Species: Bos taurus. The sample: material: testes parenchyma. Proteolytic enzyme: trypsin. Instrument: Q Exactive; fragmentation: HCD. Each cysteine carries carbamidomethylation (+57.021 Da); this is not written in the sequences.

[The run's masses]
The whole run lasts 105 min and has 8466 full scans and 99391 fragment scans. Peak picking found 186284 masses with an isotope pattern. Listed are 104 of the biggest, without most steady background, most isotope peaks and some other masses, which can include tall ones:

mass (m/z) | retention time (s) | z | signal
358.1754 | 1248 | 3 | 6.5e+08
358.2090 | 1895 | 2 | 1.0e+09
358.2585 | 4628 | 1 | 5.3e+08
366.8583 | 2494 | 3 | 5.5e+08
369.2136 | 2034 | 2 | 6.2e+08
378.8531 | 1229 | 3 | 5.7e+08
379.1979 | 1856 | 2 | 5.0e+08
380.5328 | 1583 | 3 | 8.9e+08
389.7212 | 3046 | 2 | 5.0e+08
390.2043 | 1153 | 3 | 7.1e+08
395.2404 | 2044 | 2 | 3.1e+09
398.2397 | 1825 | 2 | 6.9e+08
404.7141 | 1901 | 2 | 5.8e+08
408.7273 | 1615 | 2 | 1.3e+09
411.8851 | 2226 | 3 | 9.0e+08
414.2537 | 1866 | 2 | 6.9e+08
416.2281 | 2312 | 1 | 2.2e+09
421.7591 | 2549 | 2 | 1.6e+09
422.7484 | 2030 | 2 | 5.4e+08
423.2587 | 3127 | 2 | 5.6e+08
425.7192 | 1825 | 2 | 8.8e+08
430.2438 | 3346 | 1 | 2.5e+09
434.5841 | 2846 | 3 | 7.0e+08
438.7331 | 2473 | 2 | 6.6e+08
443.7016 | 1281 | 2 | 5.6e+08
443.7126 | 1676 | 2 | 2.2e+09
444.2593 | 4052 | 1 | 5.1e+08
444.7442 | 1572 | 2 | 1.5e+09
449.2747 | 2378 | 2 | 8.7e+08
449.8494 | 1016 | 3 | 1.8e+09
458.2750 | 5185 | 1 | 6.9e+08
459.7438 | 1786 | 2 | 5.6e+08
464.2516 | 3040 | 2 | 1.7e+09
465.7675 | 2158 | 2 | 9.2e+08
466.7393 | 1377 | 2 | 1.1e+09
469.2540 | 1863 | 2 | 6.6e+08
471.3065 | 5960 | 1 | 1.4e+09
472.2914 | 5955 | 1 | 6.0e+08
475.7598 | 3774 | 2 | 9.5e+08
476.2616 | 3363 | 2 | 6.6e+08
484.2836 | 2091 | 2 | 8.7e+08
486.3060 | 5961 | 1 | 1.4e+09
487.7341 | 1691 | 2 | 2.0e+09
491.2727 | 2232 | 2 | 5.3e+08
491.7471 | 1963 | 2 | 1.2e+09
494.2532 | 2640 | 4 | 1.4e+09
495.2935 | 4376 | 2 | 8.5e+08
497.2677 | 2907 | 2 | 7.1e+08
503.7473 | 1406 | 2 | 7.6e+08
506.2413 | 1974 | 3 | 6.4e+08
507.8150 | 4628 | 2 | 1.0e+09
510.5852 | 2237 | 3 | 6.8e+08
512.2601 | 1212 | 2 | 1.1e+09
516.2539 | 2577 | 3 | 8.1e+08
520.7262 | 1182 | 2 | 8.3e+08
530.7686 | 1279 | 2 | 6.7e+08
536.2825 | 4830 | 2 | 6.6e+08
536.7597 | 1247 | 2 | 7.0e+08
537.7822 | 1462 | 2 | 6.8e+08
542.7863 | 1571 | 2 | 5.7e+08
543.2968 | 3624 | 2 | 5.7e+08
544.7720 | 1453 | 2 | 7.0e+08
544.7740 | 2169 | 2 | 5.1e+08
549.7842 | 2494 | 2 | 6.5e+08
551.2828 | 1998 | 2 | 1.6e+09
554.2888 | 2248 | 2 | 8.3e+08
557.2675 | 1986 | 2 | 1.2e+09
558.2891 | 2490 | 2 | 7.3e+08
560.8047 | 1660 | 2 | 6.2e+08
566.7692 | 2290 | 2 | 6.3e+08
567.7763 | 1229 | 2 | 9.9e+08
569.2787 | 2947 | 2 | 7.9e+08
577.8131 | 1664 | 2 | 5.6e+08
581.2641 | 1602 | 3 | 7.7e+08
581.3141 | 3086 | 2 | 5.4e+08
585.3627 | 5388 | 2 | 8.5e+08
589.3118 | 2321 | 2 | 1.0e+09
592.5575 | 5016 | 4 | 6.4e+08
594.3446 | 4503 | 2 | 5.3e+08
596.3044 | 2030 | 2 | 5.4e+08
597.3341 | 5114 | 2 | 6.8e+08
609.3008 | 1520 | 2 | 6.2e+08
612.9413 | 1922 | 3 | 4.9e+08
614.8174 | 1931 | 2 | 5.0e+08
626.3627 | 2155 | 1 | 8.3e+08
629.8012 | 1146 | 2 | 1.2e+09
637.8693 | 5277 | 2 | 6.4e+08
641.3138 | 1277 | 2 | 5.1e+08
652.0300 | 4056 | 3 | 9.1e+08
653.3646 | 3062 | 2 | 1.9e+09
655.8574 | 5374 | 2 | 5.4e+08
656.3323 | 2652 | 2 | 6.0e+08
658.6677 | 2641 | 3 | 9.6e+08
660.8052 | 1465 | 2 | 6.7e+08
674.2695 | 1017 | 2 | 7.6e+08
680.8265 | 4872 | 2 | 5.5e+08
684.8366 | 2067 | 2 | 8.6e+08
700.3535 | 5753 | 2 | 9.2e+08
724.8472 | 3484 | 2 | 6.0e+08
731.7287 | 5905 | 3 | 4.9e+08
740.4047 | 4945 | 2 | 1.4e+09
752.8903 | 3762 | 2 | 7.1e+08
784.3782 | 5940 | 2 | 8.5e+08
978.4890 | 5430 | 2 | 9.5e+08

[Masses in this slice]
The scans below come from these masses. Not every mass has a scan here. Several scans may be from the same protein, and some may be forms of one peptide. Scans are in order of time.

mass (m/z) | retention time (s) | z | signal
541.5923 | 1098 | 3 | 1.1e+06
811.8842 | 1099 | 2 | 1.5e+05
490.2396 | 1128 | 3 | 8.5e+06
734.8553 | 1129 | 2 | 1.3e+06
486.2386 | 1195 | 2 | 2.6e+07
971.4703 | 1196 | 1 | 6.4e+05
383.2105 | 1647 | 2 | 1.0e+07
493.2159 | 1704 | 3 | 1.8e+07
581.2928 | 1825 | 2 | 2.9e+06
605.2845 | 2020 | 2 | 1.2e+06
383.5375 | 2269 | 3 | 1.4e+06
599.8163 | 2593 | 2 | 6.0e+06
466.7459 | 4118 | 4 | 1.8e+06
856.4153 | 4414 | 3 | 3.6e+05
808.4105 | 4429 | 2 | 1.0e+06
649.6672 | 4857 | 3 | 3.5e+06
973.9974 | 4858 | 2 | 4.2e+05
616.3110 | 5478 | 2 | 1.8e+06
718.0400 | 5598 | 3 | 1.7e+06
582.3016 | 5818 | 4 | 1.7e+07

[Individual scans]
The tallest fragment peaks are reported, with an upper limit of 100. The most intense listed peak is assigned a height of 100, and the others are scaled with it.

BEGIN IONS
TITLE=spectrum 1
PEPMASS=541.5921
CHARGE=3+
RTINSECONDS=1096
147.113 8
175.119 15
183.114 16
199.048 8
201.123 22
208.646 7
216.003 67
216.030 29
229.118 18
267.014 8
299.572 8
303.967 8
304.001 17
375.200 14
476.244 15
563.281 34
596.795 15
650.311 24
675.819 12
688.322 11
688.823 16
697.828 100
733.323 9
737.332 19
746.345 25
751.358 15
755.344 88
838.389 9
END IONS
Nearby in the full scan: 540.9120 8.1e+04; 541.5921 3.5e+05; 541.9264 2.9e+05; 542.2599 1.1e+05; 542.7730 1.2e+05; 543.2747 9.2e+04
Peptide: LDSDRTPSTSSTAER
How sure: confident
Protein: Afadin (AFDN, A0A3Q1M9W3)
Marked peaks: 175.119 is y1+, 201.123 is a2+, 229.118 is b2+, 375.200 is y3+, 476.244 is y4+, 563.281 is y5+, 596.795 is y11++, 650.311 is y6+, 688.322 is b6+, 688.823 is y13-H2O++, 697.828 is y13++, 746.345 is y14-H2O++, 751.358 is y7+, 755.344 is y14++, 838.389 is y8+

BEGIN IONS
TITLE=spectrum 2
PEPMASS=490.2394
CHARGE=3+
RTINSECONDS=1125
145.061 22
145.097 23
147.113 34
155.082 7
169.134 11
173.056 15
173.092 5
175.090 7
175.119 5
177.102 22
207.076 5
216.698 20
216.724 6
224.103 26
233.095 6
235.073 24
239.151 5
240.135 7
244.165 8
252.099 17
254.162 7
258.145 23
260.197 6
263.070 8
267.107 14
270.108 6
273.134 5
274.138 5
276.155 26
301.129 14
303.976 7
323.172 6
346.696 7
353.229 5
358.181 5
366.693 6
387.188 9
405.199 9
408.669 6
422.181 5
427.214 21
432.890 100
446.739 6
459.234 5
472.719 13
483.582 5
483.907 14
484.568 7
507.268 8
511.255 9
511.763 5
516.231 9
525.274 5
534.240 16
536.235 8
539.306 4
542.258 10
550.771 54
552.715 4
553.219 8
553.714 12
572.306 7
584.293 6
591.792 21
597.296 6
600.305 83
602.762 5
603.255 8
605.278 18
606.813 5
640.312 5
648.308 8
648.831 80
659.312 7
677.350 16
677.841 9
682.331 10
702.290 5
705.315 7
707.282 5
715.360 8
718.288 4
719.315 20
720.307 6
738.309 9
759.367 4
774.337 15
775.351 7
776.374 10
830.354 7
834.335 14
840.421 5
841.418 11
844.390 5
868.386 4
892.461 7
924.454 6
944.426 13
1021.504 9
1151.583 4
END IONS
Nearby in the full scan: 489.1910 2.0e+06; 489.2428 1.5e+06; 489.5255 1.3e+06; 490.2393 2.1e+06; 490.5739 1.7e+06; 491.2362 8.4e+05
Peptide: DGPVRPQNAEEEK
How sure: confident
Protein: Zinc transporter SLC39A7 (SLC39A7, A0AAA9S3X9)
Marked peaks: 145.061 is a2+, 147.113 is y1+, 155.082 is GP internal, 173.056 is b2+, 252.099 is b3-H2O+, 254.162 is RP internal, 258.145 is y2-H2O+, 270.108 is b3+, 276.155 is y2+, 353.229 is PVR internal, 366.693 is b7-H2O++, 387.188 is y3-H2O+, 405.199 is y3+, 432.890 is y11+++, 459.234 is b9-H2O++, 472.719 is y8++, 484.568 is precursor-NH3+++, 507.268 is b5-H2O+, 516.231 is y4-H2O+, 525.274 is b5+, 534.240 is y4+, 542.258 is y9-NH3++, 550.771 is y9++, 591.792 is y10-NH3++, 600.305 is y10++, 605.278 is y5+, 640.312 is y11-NH3++, 648.831 is y11++, 702.290 is y6-NH3+, 719.315 is y6+, 830.354 is y7-NH3+, 944.426 is y8+

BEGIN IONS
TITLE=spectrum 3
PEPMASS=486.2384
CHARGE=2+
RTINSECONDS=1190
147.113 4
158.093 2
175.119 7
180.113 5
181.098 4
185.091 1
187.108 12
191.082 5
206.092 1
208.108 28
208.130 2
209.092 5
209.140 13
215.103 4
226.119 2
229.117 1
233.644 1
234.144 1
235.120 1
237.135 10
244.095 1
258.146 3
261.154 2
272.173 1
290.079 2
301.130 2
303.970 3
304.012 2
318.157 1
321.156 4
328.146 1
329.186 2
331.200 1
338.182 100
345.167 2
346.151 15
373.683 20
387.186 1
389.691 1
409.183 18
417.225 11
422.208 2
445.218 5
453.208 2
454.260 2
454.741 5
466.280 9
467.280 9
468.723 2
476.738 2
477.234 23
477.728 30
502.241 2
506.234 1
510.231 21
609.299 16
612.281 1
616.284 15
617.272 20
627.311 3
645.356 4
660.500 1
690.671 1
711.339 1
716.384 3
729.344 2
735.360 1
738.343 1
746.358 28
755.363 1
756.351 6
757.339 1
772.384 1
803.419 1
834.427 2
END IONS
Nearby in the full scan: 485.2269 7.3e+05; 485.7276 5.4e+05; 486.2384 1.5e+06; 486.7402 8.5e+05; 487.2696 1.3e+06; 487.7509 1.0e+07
Peptide: QPHVGDYR
How sure: confident
Protein: Proteasome activator complex subunit 1 (PSME1, Q4U5R3)
Marked peaks: 158.093 is y1-NH3+, 175.119 is y1+, 208.108 is b2-H2O+, 209.092 is b2-NH3+, 209.140 is HV-CO internal, 226.119 is b2+, 235.120 is PH internal, 237.135 is HV internal, 321.156 is y2-NH3+, 338.182 is y2+, 345.167 is b3-H2O+, 346.151 is b3-NH3+, 373.683 is y6++, 409.183 is HVGD internal, 422.208 is y7++, 445.218 is b4-NH3+, 453.208 is y3+, 477.234 is precursor-H2O++, 477.728 is precursor-NH3++, 502.241 is b5-NH3+, 506.234 is PHVGD internal, 510.231 is y4+, 609.299 is y5+, 616.284 is b6-H2O+, 617.272 is b6-NH3+, 746.358 is y6+

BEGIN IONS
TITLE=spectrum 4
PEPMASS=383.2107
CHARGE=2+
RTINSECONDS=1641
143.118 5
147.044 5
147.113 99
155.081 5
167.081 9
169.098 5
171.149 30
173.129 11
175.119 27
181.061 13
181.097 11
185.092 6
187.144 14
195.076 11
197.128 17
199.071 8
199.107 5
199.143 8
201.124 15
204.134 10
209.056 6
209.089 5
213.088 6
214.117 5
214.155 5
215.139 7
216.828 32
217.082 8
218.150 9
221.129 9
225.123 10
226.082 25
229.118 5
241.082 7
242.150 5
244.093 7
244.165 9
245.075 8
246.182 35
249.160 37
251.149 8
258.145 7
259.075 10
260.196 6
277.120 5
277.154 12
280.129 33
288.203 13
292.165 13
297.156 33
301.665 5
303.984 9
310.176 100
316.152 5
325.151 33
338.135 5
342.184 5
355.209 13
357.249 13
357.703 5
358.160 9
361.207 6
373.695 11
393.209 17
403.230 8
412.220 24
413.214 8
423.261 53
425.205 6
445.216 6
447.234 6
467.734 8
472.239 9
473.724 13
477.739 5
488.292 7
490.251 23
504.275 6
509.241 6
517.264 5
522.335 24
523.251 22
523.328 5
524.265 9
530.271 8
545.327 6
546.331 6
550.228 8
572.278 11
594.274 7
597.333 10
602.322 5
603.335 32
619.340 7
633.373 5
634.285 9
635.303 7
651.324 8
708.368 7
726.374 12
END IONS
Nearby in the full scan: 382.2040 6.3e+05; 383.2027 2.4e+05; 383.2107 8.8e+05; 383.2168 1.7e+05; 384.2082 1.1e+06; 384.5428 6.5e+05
Peptide: unknown

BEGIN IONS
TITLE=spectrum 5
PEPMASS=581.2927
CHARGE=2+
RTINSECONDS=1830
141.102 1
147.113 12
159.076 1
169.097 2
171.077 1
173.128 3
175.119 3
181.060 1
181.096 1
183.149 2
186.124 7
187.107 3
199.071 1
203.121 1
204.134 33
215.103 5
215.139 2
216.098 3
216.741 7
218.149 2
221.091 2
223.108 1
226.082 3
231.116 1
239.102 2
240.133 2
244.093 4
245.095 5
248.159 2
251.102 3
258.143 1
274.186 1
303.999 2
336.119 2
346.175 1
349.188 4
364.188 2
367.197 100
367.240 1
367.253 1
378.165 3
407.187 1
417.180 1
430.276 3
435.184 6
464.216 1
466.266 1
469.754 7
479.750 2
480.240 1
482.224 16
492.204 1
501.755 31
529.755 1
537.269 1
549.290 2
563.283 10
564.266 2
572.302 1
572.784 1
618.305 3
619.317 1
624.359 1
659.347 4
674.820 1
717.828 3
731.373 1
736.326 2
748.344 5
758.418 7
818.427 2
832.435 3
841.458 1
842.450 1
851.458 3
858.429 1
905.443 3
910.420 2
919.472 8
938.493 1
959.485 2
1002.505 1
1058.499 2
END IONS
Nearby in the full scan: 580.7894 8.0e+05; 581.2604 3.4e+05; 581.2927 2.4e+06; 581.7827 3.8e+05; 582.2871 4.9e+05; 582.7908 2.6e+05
Peptide: SAPM(ox)VNDGVVR with an M+1 precursor
How sure: probable
Protein: G-rich sequence factor 1 (GRSF1, A0AAF6DM24)
Marked peaks: 159.076 is b2+, 175.119 is y1+, 274.186 is y2+, 430.276 is y4+, 469.754 is y9-CH4SO++, 501.755 is y9++, 537.269 is y10++, 659.347 is y6+, 758.418 is y7+, 905.443 is y8+, 1002.505 is y9+

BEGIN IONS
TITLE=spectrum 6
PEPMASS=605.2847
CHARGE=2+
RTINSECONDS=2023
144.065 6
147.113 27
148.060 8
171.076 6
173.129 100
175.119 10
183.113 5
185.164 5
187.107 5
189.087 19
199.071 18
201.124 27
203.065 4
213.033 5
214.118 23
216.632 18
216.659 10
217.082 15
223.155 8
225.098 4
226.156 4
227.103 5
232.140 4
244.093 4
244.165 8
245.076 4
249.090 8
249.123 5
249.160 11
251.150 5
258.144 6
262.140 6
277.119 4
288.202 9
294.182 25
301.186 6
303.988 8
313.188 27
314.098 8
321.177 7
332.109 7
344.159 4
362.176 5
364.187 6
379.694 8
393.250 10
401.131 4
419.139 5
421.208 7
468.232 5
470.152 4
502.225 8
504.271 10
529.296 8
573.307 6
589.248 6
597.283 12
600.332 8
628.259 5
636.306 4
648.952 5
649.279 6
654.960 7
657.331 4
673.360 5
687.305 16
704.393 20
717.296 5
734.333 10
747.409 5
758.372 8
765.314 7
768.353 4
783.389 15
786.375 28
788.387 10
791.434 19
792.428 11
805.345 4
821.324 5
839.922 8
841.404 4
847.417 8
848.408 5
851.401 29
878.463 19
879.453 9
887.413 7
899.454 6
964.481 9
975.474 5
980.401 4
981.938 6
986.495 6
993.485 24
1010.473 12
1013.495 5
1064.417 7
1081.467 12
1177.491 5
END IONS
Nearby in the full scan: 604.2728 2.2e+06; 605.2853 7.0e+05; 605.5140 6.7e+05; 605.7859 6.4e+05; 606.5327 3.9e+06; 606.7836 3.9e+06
Peptide: DTDSSVTSEIR
How sure: confident
Protein: Lipolysis stimulated lipoprotein receptor (LSR, A0A3Q1MSQ4)
Marked peaks: 175.119 is y1+, 189.087 is a2+, 199.071 is b2-H2O+, 217.082 is b2+, 288.202 is y2+, 314.098 is b3-H2O+, 332.109 is b3+, 401.131 is b4-H2O+, 419.139 is b4+, 504.271 is y4+, 704.393 is y6+, 791.434 is y7+, 878.463 is y8+, 975.474 is y9-H2O+, 993.485 is y9+

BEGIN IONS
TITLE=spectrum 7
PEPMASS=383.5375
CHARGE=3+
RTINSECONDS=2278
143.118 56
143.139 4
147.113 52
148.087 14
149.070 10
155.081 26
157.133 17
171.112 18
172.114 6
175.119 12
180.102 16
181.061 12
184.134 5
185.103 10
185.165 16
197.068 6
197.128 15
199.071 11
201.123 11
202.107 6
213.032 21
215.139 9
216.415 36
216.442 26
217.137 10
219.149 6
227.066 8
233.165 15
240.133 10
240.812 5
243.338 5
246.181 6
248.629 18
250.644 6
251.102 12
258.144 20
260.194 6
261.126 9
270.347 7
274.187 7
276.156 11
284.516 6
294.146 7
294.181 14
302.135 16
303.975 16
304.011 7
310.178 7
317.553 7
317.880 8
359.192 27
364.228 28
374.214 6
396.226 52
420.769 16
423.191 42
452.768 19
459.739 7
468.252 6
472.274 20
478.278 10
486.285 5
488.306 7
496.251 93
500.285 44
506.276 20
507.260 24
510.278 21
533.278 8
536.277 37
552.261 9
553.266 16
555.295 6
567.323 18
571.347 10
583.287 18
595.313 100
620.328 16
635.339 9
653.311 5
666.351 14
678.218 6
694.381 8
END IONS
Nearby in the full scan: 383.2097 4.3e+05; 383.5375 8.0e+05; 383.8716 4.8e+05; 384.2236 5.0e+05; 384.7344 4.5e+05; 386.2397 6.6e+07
Peptide: EDLRVLM(ox)EK
How sure: confident
Protein: Protein S100-A10 (S100A10, P60902)
Marked peaks: 147.113 is y1+, 227.066 is b2-H2O+, 248.629 is b4-H2O++, 258.144 is y2-H2O+, 276.156 is y2+, 359.192 is y3-CH4SO+, 364.228 is y6-CH4SO++, 396.226 is y6++, 420.769 is y7-CH4SO++, 423.191 is y3+, 452.768 is y7++, 472.274 is y4-CH4SO+, 496.251 is b4-H2O+, 510.278 is y8++, 536.277 is y4+, 571.347 is y5-CH4SO+, 635.339 is y5+

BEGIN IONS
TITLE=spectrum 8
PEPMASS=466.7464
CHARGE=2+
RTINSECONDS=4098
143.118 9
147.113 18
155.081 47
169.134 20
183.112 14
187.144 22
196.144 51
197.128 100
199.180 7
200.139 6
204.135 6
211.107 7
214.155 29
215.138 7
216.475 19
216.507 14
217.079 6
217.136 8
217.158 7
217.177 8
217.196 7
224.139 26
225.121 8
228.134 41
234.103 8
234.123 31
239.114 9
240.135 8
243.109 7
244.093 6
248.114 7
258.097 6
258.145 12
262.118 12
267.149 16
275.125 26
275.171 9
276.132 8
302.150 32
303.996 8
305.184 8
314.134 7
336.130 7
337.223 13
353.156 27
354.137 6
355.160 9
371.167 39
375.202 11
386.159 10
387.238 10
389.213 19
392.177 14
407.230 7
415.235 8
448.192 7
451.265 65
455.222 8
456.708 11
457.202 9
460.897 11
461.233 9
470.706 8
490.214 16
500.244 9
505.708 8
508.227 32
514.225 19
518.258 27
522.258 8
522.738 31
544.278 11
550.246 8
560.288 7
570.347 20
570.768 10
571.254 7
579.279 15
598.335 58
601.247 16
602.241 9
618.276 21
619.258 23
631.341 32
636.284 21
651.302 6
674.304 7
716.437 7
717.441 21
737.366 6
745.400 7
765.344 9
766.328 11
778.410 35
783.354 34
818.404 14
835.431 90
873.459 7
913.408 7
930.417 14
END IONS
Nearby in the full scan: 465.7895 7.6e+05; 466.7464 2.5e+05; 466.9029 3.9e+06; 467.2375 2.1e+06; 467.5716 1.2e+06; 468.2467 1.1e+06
Peptide: PGFLENQK
How sure: confident
Protein: Protein S100-A10 (S100A10, P60902)
Marked peaks: 147.113 is y1+, 155.081 is b2+, 258.145 is y2-NH3+, 275.171 is y2+, 302.150 is b3+, 387.238 is a4+, 389.213 is y3+, 415.235 is b4+, 500.244 is y4-H2O+, 518.258 is y4+, 544.278 is b5+, 631.341 is y5+, 778.410 is y6+, 818.404 is y7-NH3+, 835.431 is y7+

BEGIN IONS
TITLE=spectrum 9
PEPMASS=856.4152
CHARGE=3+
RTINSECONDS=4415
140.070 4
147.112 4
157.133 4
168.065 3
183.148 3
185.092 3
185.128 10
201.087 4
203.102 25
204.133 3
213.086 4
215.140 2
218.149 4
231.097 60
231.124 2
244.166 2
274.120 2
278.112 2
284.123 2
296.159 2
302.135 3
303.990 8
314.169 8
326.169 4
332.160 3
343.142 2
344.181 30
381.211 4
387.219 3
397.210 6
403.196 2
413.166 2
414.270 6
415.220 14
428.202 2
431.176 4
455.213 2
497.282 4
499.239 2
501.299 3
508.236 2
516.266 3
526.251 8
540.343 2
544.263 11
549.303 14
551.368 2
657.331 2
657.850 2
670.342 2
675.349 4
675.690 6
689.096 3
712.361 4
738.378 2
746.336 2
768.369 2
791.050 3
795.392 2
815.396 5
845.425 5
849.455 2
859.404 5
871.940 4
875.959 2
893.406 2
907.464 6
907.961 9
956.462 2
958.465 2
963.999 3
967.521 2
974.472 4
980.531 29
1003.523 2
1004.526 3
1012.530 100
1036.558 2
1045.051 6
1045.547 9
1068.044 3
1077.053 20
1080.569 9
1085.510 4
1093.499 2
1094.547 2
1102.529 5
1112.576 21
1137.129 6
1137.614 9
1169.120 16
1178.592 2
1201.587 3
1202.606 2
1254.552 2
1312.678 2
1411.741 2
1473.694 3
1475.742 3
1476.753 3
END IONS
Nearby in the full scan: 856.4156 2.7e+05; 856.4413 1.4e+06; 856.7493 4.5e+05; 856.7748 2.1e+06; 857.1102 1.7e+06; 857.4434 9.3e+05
Peptide: ICSIYTQSGENLVQEGSEASPIGK
How sure: probable
Protein: LAS1 like ribosome biogenesis factor (LAS1L, A0AAA9SQQ3)
Marked peaks: 147.112 is y1+, 204.133 is y2+, 274.120 is b2+, 343.142 is b3-H2O+, 414.270 is y4+, 501.299 is y5+, 657.850 is y13++, 845.425 is y9+, 956.462 is y10-H2O+, 974.472 is y10+, 1085.510 is y11-NH3+, 1102.529 is y11+, 1201.587 is y12+
Probably mixed in: TELAEPIAIRPTSETVM(ox)YPAYAK/3 at m/z 856.44, with 218.149 is y2+, 231.097 is b2+, 344.181 is b3+, 381.211 is y3+, 549.303 is y5+, 712.361 is y6+, 958.465 is y8+

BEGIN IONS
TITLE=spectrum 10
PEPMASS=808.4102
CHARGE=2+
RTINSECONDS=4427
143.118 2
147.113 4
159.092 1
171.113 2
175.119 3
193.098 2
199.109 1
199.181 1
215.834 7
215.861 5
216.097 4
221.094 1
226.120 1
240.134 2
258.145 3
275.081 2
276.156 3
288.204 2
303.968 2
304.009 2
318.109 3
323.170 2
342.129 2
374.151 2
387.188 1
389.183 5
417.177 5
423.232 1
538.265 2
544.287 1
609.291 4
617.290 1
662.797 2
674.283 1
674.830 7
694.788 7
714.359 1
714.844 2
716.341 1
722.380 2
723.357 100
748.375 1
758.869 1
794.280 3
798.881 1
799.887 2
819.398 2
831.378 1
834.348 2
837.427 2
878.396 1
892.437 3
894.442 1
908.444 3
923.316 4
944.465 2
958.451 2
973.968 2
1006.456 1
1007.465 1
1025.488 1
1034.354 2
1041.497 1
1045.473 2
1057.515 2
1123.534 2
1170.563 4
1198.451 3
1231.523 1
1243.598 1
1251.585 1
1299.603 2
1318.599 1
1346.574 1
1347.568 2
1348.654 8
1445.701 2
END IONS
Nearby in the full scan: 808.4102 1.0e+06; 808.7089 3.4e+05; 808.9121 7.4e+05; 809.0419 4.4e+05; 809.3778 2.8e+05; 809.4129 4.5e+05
Peptide: VAPPQSQWLGFEEK
How sure: confident
Protein: Afadin (AFDN, A0A3Q1M9W3)
Marked peaks: 143.118 is a2+, 147.113 is y1+, 159.092 is imm(W), 171.113 is b2+, 216.097 is QS internal, 226.120 is PQ internal, 258.145 is y2-H2O+, 276.156 is y2+, 323.170 is PPQ internal, 387.188 is y3-H2O+, 538.265 is PPQSQ internal, 609.291 is y5+, 617.290 is y10-H2O++, 674.830 is y11++, 714.359 is y12-H2O++, 714.844 is y12-NH3++, 722.380 is y6+, 723.357 is y12++, 758.869 is y13++, 799.887 is precursor-NH3++, 894.442 is b8+, 908.444 is y7+, 1123.534 is y9+, 1251.585 is y10+, 1348.654 is y11+, 1445.701 is y12+

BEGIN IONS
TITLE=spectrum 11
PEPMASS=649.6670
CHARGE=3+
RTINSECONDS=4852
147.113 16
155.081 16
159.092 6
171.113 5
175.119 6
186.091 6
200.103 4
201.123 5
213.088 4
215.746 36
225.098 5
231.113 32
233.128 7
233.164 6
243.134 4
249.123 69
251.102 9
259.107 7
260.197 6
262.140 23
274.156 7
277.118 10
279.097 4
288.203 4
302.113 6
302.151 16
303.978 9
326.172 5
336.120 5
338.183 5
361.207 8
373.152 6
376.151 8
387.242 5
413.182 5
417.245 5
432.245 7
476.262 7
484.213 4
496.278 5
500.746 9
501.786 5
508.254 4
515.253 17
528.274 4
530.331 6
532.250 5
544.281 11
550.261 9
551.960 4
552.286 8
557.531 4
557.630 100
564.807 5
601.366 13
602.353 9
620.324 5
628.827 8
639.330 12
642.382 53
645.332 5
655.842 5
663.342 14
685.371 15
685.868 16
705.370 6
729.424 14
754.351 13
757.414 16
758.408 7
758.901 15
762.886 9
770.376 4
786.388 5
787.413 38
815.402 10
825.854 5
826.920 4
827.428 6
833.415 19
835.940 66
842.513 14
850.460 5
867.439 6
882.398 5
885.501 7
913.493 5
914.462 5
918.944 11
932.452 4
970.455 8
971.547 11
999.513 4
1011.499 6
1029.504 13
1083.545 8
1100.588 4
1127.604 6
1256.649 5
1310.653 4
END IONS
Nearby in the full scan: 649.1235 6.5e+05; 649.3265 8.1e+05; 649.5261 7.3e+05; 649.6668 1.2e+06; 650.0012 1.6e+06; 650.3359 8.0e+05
Peptide: EFPGFLENQKDPLAVDK
How sure: confident
Protein: Protein S100-A10 (S100A10, P60902)
Marked peaks: 147.113 is y1+, 249.123 is a2+, 259.107 is b2-H2O+, 262.140 is y2+, 277.118 is b2+, 302.151 is FPG internal, 326.172 is DPL internal, 361.207 is y3+, 413.182 is b4-H2O+, 432.245 is y4+, 496.278 is PLAVD internal, 557.630 is y15+++, 628.827 is y11++, 642.382 is y6+, 685.371 is y12++, 685.868 is y12++ M+1, 757.414 is y7+, 758.901 is y13++, 787.413 is y14++, 827.428 is y15-NH3++, 835.940 is y15++, 885.501 is y8+, 1127.604 is y10+, 1256.649 is y11+

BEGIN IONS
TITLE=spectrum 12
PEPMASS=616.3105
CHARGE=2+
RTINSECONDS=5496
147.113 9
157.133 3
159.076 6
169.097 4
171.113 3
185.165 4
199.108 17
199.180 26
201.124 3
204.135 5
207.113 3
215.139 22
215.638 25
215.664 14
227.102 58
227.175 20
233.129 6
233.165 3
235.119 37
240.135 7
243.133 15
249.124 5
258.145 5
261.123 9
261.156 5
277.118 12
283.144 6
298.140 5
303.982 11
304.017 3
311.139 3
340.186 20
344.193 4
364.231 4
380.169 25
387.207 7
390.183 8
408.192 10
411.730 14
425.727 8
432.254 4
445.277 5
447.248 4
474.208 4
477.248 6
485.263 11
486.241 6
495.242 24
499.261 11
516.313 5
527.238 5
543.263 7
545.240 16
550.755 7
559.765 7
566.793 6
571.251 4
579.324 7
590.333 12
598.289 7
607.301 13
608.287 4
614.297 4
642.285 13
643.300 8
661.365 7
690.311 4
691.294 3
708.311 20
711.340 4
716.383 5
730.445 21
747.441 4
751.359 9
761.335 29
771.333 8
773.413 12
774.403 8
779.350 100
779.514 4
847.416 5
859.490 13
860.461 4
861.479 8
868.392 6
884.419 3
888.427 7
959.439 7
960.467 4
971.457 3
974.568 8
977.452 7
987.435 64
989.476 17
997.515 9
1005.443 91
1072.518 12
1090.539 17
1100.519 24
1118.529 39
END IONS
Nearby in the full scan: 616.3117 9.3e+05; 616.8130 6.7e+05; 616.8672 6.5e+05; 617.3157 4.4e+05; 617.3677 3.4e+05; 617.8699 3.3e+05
Peptide: LFSQGHDVSNK
How sure: likely
Protein: Afadin (AFDN, A0A3Q1M9W3), if the peptide is right
Marked peaks: 147.113 is y1+, 233.165 is a2+, 261.156 is b2+, 447.248 is y4+, 486.241 is b9++, 543.263 is b10++, 550.755 is y10-H2O++, 559.765 is y10++, 607.301 is precursor-H2O++, 884.419 is b8+, 971.457 is b9+, 1100.519 is y10-H2O+, 1118.529 is y10+
Probably mixed in: ASVLNTWISLK/2 at m/z 616.36, with 159.076 is b2+, 258.145 is b3+, 747.441 is y6+, 861.479 is y7+, 974.568 is y8+

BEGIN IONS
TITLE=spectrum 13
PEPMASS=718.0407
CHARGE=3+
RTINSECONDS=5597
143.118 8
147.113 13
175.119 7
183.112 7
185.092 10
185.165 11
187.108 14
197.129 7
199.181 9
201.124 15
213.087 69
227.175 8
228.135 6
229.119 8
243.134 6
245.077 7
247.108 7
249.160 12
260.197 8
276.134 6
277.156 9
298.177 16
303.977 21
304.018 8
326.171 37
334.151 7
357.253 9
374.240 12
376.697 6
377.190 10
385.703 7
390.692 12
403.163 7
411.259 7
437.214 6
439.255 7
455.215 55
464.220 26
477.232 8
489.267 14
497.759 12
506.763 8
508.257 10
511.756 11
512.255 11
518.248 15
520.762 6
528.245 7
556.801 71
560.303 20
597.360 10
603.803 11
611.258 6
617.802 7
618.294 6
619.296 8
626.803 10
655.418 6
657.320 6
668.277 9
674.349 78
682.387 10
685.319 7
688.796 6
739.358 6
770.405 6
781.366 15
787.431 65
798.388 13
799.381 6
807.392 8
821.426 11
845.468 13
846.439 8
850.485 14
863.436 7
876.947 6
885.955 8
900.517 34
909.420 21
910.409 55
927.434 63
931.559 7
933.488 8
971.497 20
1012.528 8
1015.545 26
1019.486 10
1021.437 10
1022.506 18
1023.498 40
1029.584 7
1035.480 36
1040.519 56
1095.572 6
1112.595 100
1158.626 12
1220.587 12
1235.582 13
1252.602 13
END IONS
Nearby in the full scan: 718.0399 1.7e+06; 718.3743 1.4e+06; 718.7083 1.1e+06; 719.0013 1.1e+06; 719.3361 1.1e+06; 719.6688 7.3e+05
Peptide: QYQAHGLEIPDILNADNLK
How sure: confident
Protein: Translation machinery-associated protein 16 (TMA16, Q3T071)
Marked peaks: 147.113 is y1+, 185.092 is PD-CO internal, 199.181 is IL-CO internal, 201.124 is DI-CO internal, 213.087 is PD internal, 227.175 is IL internal, 228.135 is LN internal, 229.119 is DI internal, 243.134 is LE internal, 260.197 is y2+, 326.171 is IPD internal, 334.151 is b6-H2O++, 374.240 is y3+, 385.703 is y7-NH3++, 390.692 is b7-H2O++, 403.163 is b3-NH3+, 437.214 is HGLE internal, 439.255 is IPDI internal, 455.215 is b8-H2O++, 464.220 is b8++, 489.267 is y4+, 511.756 is b9-H2O++, 512.255 is b9-H2O++ M+1, 520.762 is b9++, 556.801 is y10++, 560.303 is y5+, 611.258 is b5-NH3+, 617.802 is b11-H2O++, 618.294 is b11-NH3++, 626.803 is b11++, 657.320 is y6-NH3+, 668.277 is b6-NH3+, 674.349 is y6+, 770.405 is y7-NH3+, 781.366 is b7-NH3+, 787.431 is y7+, 798.388 is b7+, 900.517 is y8+, 909.420 is b8-H2O+, 910.409 is b8-NH3+, 927.434 is b8+, 1012.528 is y18++, 1015.545 is y9+, 1022.506 is b9-H2O+, 1023.498 is b9-NH3+, 1040.519 is b9+, 1095.572 is y10-NH3+, 1112.595 is y10+, 1252.602 is b11+

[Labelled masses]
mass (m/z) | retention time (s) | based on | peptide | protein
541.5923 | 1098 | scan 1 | LDSDRTPSTSSTAER | AFDN
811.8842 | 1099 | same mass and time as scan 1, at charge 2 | LDSDRTPSTSSTAER | AFDN
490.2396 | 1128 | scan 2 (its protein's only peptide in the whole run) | DGPVRPQNAEEEK | SLC39A7 (rests on one peptide)
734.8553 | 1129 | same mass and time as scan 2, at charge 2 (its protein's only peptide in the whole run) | DGPVRPQNAEEEK | SLC39A7 (rests on one peptide)
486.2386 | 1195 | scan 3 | QPHVGDYR | PSME1
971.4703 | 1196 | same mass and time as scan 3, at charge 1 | QPHVGDYR | PSME1
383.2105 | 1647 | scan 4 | unknown | -
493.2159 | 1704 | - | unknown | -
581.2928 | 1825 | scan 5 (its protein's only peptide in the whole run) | SAPM(ox)VNDGVVR with an M+1 precursor | GRSF1 (rests on one peptide)
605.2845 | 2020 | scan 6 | DTDSSVTSEIR | LSR
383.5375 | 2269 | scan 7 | EDLRVLM(ox)EK | S100A10
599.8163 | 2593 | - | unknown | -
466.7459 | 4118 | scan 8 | PGFLENQK | S100A10
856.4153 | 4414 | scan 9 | ICSIYTQSGENLVQEGSEASPIGK | LAS1L
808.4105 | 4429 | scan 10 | VAPPQSQWLGFEEK | AFDN
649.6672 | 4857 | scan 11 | EFPGFLENQKDPLAVDK | S100A10
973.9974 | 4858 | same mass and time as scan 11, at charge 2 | EFPGFLENQKDPLAVDK | S100A10
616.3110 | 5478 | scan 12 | LFSQGHDVSNK (uncertain) | AFDN, if the peptide is right
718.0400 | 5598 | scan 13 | QYQAHGLEIPDILNADNLK | TMA16
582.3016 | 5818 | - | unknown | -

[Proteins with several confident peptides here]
- Scans 1 and 10: 2 peptides of Afadin (AFDN, A0A3Q1M9W3). These scans cover residues 541-555 and 1235-1248 of its 1836 residues. Scan 12 may belong here too.
- Scans 7, 8 and 11: 3 peptides of Protein S100-A10 (S100A10, P60902). These scans cover residues 29-54 of its 97 residues.